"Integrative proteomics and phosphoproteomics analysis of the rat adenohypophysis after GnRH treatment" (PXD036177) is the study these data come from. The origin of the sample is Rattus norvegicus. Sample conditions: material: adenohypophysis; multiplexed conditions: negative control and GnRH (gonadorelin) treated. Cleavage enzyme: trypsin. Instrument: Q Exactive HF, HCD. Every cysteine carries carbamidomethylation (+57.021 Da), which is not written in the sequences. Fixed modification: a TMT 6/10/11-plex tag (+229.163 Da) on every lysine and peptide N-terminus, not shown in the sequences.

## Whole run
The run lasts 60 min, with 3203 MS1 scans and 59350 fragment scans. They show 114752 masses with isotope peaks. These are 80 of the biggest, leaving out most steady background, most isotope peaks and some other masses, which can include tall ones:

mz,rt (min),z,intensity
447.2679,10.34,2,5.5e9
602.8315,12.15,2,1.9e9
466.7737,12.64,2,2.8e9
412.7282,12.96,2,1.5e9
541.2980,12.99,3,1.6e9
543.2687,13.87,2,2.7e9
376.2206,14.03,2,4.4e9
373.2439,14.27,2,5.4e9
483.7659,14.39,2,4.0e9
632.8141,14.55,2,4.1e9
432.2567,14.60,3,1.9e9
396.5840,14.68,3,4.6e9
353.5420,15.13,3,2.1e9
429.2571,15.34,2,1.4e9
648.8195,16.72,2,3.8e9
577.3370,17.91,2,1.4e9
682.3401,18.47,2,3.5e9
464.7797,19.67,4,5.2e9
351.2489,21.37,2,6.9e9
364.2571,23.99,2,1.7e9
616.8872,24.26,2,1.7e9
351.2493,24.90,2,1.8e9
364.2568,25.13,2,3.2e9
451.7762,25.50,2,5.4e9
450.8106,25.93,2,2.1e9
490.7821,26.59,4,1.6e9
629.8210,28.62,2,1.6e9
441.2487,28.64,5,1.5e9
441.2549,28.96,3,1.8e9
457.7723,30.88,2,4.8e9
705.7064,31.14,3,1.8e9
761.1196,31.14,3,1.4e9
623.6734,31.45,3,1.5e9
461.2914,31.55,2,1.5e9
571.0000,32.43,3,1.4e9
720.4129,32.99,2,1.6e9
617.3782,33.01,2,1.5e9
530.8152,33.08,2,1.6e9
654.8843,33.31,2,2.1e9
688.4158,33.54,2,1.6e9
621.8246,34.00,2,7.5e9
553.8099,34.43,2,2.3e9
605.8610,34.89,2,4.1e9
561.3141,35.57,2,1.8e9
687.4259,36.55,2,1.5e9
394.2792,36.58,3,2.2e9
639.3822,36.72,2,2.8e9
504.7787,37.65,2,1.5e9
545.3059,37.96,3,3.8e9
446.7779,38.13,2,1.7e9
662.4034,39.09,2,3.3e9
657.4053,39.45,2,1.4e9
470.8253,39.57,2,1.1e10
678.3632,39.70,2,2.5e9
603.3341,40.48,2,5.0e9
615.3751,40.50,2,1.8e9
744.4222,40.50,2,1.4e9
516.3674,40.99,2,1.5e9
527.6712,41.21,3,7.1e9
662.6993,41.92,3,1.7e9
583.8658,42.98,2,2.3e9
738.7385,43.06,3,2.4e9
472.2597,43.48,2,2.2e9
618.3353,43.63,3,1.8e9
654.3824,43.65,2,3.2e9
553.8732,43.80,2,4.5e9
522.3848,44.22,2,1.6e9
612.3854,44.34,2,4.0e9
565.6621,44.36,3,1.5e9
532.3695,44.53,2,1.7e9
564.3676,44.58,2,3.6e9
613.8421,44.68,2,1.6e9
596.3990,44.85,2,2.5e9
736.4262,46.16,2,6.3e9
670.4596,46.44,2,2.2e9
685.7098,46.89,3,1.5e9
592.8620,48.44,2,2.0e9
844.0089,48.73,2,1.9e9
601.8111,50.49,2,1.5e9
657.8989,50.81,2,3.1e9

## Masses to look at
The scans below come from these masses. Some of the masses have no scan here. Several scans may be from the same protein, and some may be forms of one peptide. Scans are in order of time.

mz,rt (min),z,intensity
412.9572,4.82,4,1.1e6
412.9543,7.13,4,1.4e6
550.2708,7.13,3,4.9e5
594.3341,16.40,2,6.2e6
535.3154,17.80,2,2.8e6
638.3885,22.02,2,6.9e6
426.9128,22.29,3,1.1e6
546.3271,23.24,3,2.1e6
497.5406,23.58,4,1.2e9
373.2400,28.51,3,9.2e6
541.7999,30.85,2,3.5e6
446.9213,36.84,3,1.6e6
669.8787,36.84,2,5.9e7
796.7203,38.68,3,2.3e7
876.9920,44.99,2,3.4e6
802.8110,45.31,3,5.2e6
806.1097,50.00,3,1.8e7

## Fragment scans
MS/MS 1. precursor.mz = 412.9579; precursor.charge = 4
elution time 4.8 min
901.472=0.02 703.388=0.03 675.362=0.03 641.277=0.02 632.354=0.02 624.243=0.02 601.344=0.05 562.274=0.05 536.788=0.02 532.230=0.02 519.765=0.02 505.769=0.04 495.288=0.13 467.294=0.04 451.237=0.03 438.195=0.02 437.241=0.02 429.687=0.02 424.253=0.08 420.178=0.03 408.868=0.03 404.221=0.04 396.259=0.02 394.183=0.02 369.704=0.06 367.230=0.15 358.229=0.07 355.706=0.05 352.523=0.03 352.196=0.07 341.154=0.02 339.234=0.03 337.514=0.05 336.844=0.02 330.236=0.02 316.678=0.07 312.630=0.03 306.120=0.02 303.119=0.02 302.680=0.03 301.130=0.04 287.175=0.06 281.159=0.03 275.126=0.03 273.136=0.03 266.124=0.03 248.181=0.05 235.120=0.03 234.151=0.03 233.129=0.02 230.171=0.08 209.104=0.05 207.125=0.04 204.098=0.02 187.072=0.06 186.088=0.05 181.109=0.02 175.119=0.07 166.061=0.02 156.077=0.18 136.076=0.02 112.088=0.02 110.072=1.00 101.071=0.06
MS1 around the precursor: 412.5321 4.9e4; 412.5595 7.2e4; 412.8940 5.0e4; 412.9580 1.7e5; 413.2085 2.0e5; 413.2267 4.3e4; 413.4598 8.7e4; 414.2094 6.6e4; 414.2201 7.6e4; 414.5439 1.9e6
Putative peptide: HAYHQDCHVPR 70%; else other 30%
Matched peaks: 175.119 -> y1; 367.230 -> b1; 369.704 -> b4^2; 339.234 -> a1; 101.071 -> imm Q; 110.072 -> imm H; 112.088 -> imm R-NH3; 136.076 -> imm Y; 230.171 -> intact tag

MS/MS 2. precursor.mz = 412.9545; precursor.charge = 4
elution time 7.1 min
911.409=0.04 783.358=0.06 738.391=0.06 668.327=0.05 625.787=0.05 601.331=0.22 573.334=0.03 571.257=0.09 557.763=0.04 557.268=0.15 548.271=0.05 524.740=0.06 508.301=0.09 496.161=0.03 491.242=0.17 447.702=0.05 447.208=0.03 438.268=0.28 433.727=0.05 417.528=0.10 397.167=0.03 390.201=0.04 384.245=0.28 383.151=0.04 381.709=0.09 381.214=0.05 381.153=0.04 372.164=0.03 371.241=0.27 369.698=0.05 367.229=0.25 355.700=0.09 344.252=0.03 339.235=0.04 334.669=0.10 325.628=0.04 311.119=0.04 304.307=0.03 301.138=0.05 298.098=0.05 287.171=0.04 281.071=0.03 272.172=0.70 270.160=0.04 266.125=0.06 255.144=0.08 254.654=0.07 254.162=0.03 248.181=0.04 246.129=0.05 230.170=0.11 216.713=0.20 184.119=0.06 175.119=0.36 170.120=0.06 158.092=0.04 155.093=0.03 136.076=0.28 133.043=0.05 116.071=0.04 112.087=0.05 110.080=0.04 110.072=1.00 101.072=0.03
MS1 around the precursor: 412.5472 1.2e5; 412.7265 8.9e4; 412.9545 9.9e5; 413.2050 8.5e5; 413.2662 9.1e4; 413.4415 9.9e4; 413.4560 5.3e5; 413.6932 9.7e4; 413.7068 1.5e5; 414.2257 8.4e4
Putative peptide: HAYHQDCHVPR 99%
Matched peaks: 175.119 -> y1; 272.172 -> y2; 371.241 -> y3; 508.301 -> y4; 254.654 -> y4^2; 668.327 -> y5; 334.669 -> y5^2; 783.358 -> y6; 911.409 -> y7; 524.740 -> y8^2; 367.229 -> b1; 184.119 -> b1^2; 438.268 -> b2; 601.331 -> b3; 738.391 -> b4; 369.698 -> b4^2; 433.727 -> b5^2; 491.242 -> b6^2; 571.257 -> b7^2; 158.092 -> y1-NH3; 254.162 -> y2-H2O; 255.144 -> y2-NH3; 447.208 -> y7-H2O^2; 447.702 -> y7-NH3^2; 339.235 -> a1; 573.334 -> a3; 266.125 -> internal HQ; 298.098 -> internal CH; 381.153 -> internal HQD; 397.167 -> internal CHV; 101.072 -> imm Q; 110.072 -> imm H; 112.087 -> imm R-NH3; 133.043 -> imm C(cam); 136.076 -> imm Y; 230.170 -> intact tag

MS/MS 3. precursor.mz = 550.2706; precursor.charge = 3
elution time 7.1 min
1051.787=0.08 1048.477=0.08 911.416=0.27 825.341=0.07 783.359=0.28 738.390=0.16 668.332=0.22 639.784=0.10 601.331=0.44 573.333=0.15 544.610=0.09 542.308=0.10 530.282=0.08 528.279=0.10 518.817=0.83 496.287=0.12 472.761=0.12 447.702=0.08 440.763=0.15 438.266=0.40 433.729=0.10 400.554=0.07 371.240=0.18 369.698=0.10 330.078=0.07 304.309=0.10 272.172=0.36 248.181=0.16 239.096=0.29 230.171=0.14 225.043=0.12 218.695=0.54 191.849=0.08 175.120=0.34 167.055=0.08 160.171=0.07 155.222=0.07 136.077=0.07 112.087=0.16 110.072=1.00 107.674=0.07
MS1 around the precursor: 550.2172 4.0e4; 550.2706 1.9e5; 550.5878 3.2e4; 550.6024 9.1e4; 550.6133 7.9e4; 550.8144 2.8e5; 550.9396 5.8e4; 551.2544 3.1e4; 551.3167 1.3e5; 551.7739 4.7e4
Same neutral mass as scan 2, at another charge and at about the same time. The peaks in common include scan 2's b4^2, b5^2, y1, y2, y3, y5, y6 and y7.
Putative peptide: HAYHQDCHVPR 99%
Matched peaks: 175.120 -> y1; 272.172 -> y2; 371.240 -> y3; 668.332 -> y5; 783.359 -> y6; 911.416 -> y7; 1048.477 -> y8; 438.266 -> b2; 601.331 -> b3; 738.390 -> b4; 369.698 -> b4^2; 433.729 -> b5^2; 639.784 -> b8^2; 447.702 -> y7-NH3^2; 573.333 -> a3; 110.072 -> imm H; 112.087 -> imm R-NH3; 136.077 -> imm Y; 230.171 -> intact tag

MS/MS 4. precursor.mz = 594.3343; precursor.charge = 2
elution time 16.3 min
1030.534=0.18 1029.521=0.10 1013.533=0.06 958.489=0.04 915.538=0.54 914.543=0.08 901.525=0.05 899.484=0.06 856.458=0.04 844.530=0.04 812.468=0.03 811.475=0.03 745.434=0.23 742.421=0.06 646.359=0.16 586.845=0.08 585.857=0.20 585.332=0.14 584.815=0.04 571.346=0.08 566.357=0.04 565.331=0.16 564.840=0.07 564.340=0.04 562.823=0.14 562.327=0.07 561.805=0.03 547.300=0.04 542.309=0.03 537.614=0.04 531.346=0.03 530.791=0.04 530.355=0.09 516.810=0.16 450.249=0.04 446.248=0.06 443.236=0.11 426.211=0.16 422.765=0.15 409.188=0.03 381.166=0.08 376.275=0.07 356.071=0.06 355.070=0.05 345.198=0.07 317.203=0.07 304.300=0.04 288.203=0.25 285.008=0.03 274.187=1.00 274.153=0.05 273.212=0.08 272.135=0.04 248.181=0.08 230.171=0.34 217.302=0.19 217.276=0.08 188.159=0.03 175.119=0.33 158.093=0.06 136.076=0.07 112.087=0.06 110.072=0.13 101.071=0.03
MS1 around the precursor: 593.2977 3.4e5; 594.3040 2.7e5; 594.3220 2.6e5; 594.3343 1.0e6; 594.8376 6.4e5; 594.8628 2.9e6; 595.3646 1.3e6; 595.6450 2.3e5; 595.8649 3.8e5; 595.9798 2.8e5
Putative peptide: SETVVPGNR 99%
Matched peaks: 175.119 -> y1; 443.236 -> y4; 542.309 -> y5; 742.421 -> y7; 317.203 -> b1; 446.248 -> b2; 547.300 -> b3; 646.359 -> b4; 745.434 -> b5; 1013.533 -> b8; 158.093 -> y1-NH3; 272.135 -> y2-NH3; 426.211 -> y4-NH3; 585.332 -> precursor-H2O^2; 112.087 -> imm R-NH3; 230.171 -> intact tag

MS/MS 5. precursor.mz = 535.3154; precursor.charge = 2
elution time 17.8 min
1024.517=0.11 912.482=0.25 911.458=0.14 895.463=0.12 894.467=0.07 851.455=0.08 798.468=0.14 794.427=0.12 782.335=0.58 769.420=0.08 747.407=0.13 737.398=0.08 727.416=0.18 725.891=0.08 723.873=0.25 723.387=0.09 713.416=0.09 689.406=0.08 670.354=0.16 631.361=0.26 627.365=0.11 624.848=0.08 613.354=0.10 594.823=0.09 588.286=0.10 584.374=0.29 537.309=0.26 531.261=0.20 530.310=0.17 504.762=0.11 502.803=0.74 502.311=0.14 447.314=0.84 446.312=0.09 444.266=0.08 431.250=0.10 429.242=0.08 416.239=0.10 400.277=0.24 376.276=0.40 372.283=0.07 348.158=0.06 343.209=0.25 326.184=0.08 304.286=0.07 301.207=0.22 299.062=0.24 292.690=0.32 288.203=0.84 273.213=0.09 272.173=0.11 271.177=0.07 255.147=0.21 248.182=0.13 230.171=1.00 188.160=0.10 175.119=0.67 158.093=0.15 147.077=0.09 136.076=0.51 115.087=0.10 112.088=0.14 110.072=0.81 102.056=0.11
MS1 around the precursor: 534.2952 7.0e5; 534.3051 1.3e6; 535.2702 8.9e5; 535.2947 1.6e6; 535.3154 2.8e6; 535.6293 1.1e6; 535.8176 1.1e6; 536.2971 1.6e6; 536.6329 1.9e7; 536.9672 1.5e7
Putative peptide: AVPTEAPR 98%
Matched peaks: 175.119 -> y1; 272.173 -> y2; 343.209 -> y3; 670.354 -> y6; 769.420 -> y7; 301.207 -> b1; 400.277 -> b2; 727.416 -> b5; 798.468 -> b6; 158.093 -> y1-NH3; 255.147 -> y2-NH3; 326.184 -> y3-NH3; 273.213 -> a1; 372.283 -> a2; 102.056 -> imm E; 112.088 -> imm R-NH3; 230.171 -> intact tag

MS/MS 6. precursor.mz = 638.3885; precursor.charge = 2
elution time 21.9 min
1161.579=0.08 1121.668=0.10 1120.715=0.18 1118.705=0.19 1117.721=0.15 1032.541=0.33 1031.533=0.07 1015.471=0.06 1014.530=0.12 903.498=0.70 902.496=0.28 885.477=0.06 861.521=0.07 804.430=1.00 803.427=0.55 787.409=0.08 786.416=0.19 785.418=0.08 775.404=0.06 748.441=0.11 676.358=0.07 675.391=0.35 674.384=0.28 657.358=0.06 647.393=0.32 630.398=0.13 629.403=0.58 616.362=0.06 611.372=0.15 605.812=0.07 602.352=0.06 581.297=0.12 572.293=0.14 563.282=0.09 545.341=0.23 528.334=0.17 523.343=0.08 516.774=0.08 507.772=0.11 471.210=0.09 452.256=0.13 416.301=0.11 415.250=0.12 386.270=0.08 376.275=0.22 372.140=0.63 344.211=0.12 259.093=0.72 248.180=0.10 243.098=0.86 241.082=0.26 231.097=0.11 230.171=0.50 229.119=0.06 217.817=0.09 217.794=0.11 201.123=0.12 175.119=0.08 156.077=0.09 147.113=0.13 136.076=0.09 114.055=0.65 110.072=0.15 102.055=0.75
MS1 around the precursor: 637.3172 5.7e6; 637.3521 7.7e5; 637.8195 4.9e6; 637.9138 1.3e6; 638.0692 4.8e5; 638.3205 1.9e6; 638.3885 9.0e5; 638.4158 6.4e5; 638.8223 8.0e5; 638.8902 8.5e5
Putative peptide: NALTPSSK 90%
Matched peaks: 376.275 -> y1; 647.393 -> y4; 748.441 -> y5; 861.521 -> y6; 344.211 -> b1; 415.250 -> b2; 528.334 -> b3; 611.372 -> b4-H2O; 230.171 -> intact tag

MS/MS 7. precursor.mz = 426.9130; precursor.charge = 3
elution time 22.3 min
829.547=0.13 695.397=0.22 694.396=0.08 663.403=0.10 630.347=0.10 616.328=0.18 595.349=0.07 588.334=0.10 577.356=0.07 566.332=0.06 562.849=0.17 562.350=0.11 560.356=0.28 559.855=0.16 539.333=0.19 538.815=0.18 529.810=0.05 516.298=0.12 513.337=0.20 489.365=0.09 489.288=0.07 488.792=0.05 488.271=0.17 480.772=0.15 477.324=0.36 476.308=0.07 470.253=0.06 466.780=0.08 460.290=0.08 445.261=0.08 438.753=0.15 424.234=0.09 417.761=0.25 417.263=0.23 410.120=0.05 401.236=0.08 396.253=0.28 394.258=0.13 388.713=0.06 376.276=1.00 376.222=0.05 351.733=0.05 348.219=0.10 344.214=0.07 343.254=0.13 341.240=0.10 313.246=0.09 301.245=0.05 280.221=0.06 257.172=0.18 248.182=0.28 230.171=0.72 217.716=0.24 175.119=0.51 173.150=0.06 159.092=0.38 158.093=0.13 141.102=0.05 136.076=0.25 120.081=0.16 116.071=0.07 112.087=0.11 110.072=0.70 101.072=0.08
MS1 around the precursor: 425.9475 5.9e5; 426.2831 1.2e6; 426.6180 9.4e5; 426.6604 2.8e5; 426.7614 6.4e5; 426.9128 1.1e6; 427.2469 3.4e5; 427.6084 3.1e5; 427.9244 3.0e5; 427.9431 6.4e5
Putative peptide: NGSQWTK 98%
Matched peaks: 376.276 -> y1; 477.324 -> y2; 663.403 -> y3; 344.214 -> b1; 401.236 -> b2; 488.271 -> b3; 616.328 -> b4; 470.253 -> b3-H2O; 588.334 -> a4; 101.072 -> imm Q; 159.092 -> imm W; 230.171 -> intact tag

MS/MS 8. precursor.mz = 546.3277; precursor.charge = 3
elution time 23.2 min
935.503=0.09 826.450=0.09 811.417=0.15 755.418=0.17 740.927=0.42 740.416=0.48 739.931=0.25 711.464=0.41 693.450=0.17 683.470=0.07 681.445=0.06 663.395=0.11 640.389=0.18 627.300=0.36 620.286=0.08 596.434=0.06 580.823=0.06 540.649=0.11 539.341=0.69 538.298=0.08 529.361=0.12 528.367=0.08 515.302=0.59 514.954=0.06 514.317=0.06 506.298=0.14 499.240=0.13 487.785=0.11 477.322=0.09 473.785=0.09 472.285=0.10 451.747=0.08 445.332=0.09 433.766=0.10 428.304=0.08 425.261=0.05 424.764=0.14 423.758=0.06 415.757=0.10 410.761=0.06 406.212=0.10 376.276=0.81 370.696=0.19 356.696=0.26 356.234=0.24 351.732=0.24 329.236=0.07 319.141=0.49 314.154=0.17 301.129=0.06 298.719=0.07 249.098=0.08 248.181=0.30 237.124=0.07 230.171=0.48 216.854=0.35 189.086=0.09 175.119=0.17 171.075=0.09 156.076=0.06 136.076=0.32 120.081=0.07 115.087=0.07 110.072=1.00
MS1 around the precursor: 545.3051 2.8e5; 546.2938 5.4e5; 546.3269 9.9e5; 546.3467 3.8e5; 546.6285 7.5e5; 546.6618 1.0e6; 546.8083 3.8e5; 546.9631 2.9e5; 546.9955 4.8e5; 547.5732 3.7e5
Compared with scan 7, the neutral mass is about 358.24 Da heavier. The peaks in common include that scan's y1, y2 and y3.
Putative peptide: KN[+0.9840]GSQWTK 55%; else other 45%
Matched peaks: 376.276 -> y1; 477.322 -> y2; 663.395 -> y3; 935.503 -> y6; 351.732 -> b2^2; 423.758 -> b4^2; 487.785 -> b5^2; 580.823 -> b6^2; 540.649 -> precursor-NH3^3; 230.171 -> intact tag

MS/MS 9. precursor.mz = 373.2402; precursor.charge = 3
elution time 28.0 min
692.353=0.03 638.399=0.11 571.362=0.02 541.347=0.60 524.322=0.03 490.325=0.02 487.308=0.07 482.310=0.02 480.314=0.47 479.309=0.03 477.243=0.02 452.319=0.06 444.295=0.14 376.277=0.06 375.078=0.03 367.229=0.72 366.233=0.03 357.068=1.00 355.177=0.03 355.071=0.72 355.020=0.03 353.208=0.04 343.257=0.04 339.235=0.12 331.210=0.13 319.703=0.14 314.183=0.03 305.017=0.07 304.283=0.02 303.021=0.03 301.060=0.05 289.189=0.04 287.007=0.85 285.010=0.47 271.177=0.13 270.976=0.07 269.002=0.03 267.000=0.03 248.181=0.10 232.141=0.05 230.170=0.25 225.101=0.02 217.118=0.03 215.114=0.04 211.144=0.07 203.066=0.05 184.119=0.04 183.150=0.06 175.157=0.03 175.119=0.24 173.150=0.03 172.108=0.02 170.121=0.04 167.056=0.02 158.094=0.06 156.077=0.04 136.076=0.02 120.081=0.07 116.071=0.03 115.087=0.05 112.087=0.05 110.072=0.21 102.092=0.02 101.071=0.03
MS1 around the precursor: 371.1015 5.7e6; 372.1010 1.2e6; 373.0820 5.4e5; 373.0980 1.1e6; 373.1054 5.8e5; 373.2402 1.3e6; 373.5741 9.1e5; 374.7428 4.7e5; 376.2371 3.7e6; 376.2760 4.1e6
Putative peptide: HLPPLVGR 99%
Matched peaks: 175.119 -> y1; 232.141 -> y2; 331.210 -> y3; 444.295 -> y4; 541.347 -> y5; 271.177 -> y5^2; 638.399 -> y6; 319.703 -> y6^2; 367.229 -> b1; 184.119 -> b1^2; 480.314 -> b2; 289.189 -> b3^2; 158.094 -> y1-NH3; 215.114 -> y2-NH3; 314.183 -> y3-NH3; 524.322 -> y5-NH3; 339.235 -> a1; 452.319 -> a2; 183.150 -> internal LP-CO; 211.144 -> internal LP; 110.072 -> imm H; 112.087 -> imm R-NH3; 230.170 -> intact tag

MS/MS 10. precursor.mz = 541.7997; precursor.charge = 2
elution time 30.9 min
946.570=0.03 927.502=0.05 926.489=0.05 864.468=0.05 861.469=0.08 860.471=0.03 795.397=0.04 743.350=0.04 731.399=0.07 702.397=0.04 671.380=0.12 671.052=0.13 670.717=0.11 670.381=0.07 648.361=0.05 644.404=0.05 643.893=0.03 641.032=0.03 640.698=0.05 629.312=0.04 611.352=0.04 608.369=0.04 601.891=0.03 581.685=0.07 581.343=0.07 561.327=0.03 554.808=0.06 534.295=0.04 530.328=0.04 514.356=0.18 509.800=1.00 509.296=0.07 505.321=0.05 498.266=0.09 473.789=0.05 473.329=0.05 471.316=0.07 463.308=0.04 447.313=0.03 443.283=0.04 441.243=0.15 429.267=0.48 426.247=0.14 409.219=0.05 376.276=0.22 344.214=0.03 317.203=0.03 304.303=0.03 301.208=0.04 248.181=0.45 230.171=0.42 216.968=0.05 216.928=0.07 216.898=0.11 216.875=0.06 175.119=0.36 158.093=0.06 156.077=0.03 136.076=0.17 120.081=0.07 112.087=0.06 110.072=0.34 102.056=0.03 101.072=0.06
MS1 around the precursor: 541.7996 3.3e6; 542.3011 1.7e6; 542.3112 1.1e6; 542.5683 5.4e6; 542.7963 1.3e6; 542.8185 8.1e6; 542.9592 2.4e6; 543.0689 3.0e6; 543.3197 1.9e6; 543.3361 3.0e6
Putative peptide: SLMSM[+15.9949]IR 80%; else SLMSM[+15.9949]LR 5%
Leucine and isoleucine cannot be told apart here.
Matched peaks for the first candidate: 175.119 -> y1; 317.203 -> b1; 561.327 -> b3; 648.361 -> b4; 795.397 -> b5; 158.093 -> y1-NH3; 702.397 -> y6-CH4SO; 731.399 -> b5-CH4SO; 509.800 -> precursor-CH4SO^2; 112.087 -> imm R-NH3; 230.171 -> intact tag

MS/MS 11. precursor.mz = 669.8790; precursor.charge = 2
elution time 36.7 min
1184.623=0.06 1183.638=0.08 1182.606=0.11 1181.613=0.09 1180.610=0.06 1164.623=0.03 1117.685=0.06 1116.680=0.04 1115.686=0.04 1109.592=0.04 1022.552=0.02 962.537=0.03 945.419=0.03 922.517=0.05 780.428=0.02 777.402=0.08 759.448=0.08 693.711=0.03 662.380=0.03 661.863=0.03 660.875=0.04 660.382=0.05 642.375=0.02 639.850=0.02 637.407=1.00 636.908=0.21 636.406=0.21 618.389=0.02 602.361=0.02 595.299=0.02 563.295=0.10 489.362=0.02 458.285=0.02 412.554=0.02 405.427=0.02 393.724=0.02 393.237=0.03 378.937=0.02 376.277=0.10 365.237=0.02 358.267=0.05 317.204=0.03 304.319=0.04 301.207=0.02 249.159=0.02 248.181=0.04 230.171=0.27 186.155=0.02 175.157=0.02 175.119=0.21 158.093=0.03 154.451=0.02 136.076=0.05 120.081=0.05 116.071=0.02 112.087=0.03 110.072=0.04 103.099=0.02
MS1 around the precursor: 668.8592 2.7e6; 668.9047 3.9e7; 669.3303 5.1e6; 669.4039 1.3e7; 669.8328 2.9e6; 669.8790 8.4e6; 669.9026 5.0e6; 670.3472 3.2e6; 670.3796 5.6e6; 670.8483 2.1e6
Putative peptide: SLETVYLER 98%
Matched peaks: 175.119 -> y1; 780.428 -> y6; 1022.552 -> y8; 317.204 -> b1; 660.382 -> b4; 759.448 -> b5; 922.517 -> b6; 1164.623 -> b8; 158.093 -> y1-NH3; 642.375 -> b4-H2O; 660.875 -> precursor-H2O^2; 112.087 -> imm R-NH3; 136.076 -> imm Y; 230.171 -> intact tag

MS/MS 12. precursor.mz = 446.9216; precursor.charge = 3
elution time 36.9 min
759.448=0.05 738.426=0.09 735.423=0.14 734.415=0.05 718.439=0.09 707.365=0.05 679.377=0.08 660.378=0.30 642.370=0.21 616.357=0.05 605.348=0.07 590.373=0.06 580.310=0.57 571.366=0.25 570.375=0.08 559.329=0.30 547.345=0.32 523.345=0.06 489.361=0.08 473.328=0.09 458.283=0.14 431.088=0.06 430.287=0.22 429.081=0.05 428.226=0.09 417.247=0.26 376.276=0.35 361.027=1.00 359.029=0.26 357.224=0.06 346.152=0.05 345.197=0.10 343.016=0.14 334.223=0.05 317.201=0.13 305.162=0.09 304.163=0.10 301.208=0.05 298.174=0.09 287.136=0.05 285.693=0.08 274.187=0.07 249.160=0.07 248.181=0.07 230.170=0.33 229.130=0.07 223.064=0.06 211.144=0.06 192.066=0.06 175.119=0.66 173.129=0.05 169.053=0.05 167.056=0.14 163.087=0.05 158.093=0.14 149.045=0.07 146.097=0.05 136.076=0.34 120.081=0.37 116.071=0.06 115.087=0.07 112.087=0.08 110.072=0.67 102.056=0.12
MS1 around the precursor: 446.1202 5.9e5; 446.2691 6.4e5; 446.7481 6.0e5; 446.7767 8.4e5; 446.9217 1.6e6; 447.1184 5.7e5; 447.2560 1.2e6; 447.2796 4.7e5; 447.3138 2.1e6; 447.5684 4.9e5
The same neutral mass as scan 11, in a different charge state and at about the same time. Shared peaks include scan 11's b1, b4, b5 and y1.
Putative peptide: SLETVYLER 99%
Matched peaks: 175.119 -> y1; 304.163 -> y2; 417.247 -> y3; 580.310 -> y4; 679.377 -> y5; 317.201 -> b1; 430.287 -> b2; 559.329 -> b3; 660.378 -> b4; 759.448 -> b5; 158.093 -> y1-NH3; 287.136 -> y2-NH3; 642.370 -> b4-H2O; 102.056 -> imm E; 112.087 -> imm R-NH3; 136.076 -> imm Y; 230.170 -> intact tag

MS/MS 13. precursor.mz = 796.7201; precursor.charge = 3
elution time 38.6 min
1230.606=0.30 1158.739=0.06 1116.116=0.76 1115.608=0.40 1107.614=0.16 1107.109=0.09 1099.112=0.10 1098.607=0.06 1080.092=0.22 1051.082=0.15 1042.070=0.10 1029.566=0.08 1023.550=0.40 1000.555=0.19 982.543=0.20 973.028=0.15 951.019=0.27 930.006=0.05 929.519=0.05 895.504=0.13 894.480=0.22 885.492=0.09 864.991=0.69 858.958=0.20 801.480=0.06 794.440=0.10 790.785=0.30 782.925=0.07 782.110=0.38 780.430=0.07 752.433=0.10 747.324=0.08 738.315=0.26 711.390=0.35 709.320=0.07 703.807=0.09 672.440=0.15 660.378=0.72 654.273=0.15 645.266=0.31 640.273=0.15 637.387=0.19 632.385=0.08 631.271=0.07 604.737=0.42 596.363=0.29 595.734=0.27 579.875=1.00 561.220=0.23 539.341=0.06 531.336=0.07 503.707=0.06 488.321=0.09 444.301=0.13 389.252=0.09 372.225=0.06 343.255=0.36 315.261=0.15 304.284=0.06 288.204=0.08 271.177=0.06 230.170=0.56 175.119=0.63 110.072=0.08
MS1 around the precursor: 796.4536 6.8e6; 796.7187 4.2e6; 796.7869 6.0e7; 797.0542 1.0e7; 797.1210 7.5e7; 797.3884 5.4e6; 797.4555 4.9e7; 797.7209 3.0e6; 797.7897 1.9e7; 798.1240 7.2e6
Putative peptide: FDGCHCDSVVSLAN[+0.9840]GYK 99%
Matched peaks: 539.341 -> y2; 596.363 -> y3; 711.390 -> y4; 895.504 -> y6; 982.543 -> y7; 709.320 -> b4; 503.707 -> b6^2; 561.220 -> b7^2; 604.737 -> b8^2; 654.273 -> b9^2; 703.807 -> b10^2; 747.324 -> b11^2; 595.734 -> b8-H2O^2; 645.266 -> b9-H2O^2; 738.315 -> b11-H2O^2; 110.072 -> imm H; 230.170 -> intact tag

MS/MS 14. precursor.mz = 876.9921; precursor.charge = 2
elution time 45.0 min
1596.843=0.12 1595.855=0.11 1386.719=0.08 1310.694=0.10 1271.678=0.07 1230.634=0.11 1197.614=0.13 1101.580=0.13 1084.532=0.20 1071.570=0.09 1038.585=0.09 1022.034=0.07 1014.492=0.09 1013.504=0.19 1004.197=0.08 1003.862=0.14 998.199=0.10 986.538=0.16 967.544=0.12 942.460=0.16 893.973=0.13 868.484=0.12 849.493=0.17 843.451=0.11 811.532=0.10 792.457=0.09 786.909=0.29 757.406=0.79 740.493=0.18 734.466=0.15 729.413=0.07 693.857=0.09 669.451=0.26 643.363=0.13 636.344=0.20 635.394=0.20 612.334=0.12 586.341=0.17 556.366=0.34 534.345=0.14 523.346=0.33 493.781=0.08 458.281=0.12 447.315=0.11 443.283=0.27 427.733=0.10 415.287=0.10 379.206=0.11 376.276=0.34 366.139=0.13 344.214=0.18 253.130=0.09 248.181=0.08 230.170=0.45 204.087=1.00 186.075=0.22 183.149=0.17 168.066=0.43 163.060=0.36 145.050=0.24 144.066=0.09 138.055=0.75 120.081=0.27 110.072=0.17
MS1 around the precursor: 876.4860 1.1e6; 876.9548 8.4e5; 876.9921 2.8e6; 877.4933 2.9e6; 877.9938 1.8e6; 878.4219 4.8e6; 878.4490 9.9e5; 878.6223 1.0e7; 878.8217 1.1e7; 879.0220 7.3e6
Putative peptide: NVLLAAGSCDFK 99%
Matched peaks: 376.276 -> y1; 523.346 -> y2; 942.460 -> y6; 1013.504 -> y7; 1084.532 -> y8; 1197.614 -> y9; 1310.694 -> y10; 344.214 -> b1; 443.283 -> b2; 556.366 -> b3; 669.451 -> b4; 740.493 -> b5; 811.532 -> b6; 1230.634 -> b10; 415.287 -> a2; 868.484 -> precursor-NH3^2; 120.081 -> imm F; 230.170 -> intact tag

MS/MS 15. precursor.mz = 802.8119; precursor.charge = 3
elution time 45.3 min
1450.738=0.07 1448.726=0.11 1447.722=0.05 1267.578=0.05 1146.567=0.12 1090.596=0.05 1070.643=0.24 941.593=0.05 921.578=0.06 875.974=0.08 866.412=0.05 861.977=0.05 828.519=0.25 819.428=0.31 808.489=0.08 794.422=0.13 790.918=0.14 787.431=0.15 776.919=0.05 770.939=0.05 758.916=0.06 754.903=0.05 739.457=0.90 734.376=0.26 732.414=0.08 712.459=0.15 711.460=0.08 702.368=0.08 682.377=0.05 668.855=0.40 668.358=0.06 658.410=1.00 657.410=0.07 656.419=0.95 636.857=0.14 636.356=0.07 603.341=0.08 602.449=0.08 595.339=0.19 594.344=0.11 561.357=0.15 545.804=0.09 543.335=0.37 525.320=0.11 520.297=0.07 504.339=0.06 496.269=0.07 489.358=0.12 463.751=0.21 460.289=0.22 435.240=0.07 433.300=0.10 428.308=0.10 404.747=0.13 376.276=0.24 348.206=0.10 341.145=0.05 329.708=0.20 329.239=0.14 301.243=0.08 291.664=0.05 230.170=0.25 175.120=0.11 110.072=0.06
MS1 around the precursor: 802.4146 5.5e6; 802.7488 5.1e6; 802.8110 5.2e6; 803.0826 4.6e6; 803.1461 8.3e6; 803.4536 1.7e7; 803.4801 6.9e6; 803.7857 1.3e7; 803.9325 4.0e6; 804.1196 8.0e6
Putative peptide: QSHLLLQSSLPDQQLLK 90%
Matched peaks: 376.276 -> y1; 489.358 -> y2; 602.449 -> y3; 1070.643 -> y7; 291.664 -> b3^2; 348.206 -> b4^2; 808.489 -> b5; 404.747 -> b5^2; 921.578 -> b6; 525.320 -> b7^2; 603.341 -> b9-H2O^2; 110.072 -> imm H; 230.170 -> intact tag
Likely interfering peptide: KDCEVVM[+15.9949]MIGLPGAGK [z=3] - 433.300 -> y2; 504.339 -> y3; 561.357 -> y4; 658.410 -> y5; 828.519 -> y7; 941.593 -> y8; 1090.596 -> b5

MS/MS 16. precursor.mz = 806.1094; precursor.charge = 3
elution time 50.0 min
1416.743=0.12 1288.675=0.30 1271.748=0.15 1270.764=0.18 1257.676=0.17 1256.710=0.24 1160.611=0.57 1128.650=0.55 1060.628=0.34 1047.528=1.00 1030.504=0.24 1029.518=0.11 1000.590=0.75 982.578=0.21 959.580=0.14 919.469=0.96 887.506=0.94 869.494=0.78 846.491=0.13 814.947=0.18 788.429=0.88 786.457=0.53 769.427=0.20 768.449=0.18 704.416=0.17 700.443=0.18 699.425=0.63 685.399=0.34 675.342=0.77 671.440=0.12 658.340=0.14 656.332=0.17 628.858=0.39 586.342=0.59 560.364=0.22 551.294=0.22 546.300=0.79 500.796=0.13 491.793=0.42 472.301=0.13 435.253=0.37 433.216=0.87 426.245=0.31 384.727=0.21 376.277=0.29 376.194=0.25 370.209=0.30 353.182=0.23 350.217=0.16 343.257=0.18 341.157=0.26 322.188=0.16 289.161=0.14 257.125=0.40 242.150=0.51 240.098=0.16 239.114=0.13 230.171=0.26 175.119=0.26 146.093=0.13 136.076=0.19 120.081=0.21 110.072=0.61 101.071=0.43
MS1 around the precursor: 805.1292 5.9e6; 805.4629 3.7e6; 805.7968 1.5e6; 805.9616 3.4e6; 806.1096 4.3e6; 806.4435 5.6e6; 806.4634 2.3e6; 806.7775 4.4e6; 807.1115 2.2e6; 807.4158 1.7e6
Putative peptide: IENISTLQQLQMLELGSNR 99%
Matched peaks: 175.119 -> y1; 289.161 -> y2; 376.194 -> y3; 433.216 -> y4; 546.300 -> y5; 675.342 -> y6; 788.429 -> y7; 919.469 -> y8; 1047.528 -> y9; 1160.611 -> y10; 1288.675 -> y11; 343.257 -> b1; 472.301 -> b2; 586.342 -> b3; 699.425 -> b4; 786.457 -> b5; 887.506 -> b6; 1000.590 -> b7; 1128.650 -> b8; 1256.710 -> b9; 1029.518 -> y9-H2O; 1030.504 -> y9-NH3; 768.449 -> b5-H2O; 769.427 -> b5-NH3; 869.494 -> b6-H2O; 982.578 -> b7-H2O; 242.150 -> internal LQ; 257.125 -> internal QQ; 370.209 -> internal LQQ; 101.071 -> imm Q; 230.171 -> intact tag

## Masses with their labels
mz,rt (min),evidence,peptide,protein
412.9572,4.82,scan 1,HAYHQDCHVPR (uncertain),"Phf1, if the peptide is right"
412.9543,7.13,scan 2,HAYHQDCHVPR,Phf1
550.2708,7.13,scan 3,HAYHQDCHVPR,Phf1
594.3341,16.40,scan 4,SETVVPGNR,Phf1
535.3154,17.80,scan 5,AVPTEAPR,Luzp1
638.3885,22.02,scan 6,NALTPSSK,Eea1
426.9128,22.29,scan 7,NGSQWTK,Arpc1a
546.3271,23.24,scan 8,KN[+0.9840]GSQWTK (uncertain),"Arpc1a, if the peptide is right"
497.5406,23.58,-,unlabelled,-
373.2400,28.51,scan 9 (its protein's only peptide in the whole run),HLPPLVGR,Sfxn3 (rests on one peptide)
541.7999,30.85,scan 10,SLMSM[+15.9949]IR (I or L uncertain),Shtn1 (or a close relative)
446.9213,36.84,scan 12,SLETVYLER,Ppp1r7
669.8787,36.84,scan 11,SLETVYLER,Ppp1r7
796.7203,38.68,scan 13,FDGCHCDSVVSLAN[+0.9840]GYK,Gla
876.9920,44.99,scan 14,NVLLAAGSCDFK,Arpc1a (or a close relative)
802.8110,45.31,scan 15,QSHLLLQSSLPDQQLLK,Shtn1
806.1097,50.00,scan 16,IENISTLQQLQMLELGSNR,Ppp1r7

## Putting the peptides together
- Scans 2, 3 and 4: 2 peptides of PHD finger protein 1 (Phf1, A0ABK0KW73). These scans cover residues 95-103 and 112-122 of its 600 residues. Scan 1 may belong here too.
- Scans 7 and 14: 2 peptides of Actin-related protein 2/3 complex subunit 1A (Arpc1a, Q99PD4). These scans cover residues 38-44 and 154-165 of its 370 residues. 1 of the peptides could also come from a close relative. Scan 8 may belong here too.
- Scans 10 and 15: 2 peptides of Shootin-1 (Shtn1, A0MZ67). These scans cover residues 248-264 and 372-378 of its 633 residues. 1 of the peptides could also come from a close relative.
- Scans 11, 12 and 16: 2 peptides of Protein phosphatase 1 regulatory subunit 7 (Ppp1r7, Q5HZV9). These scans cover residues 179-197 and 322-330 of its 360 residues.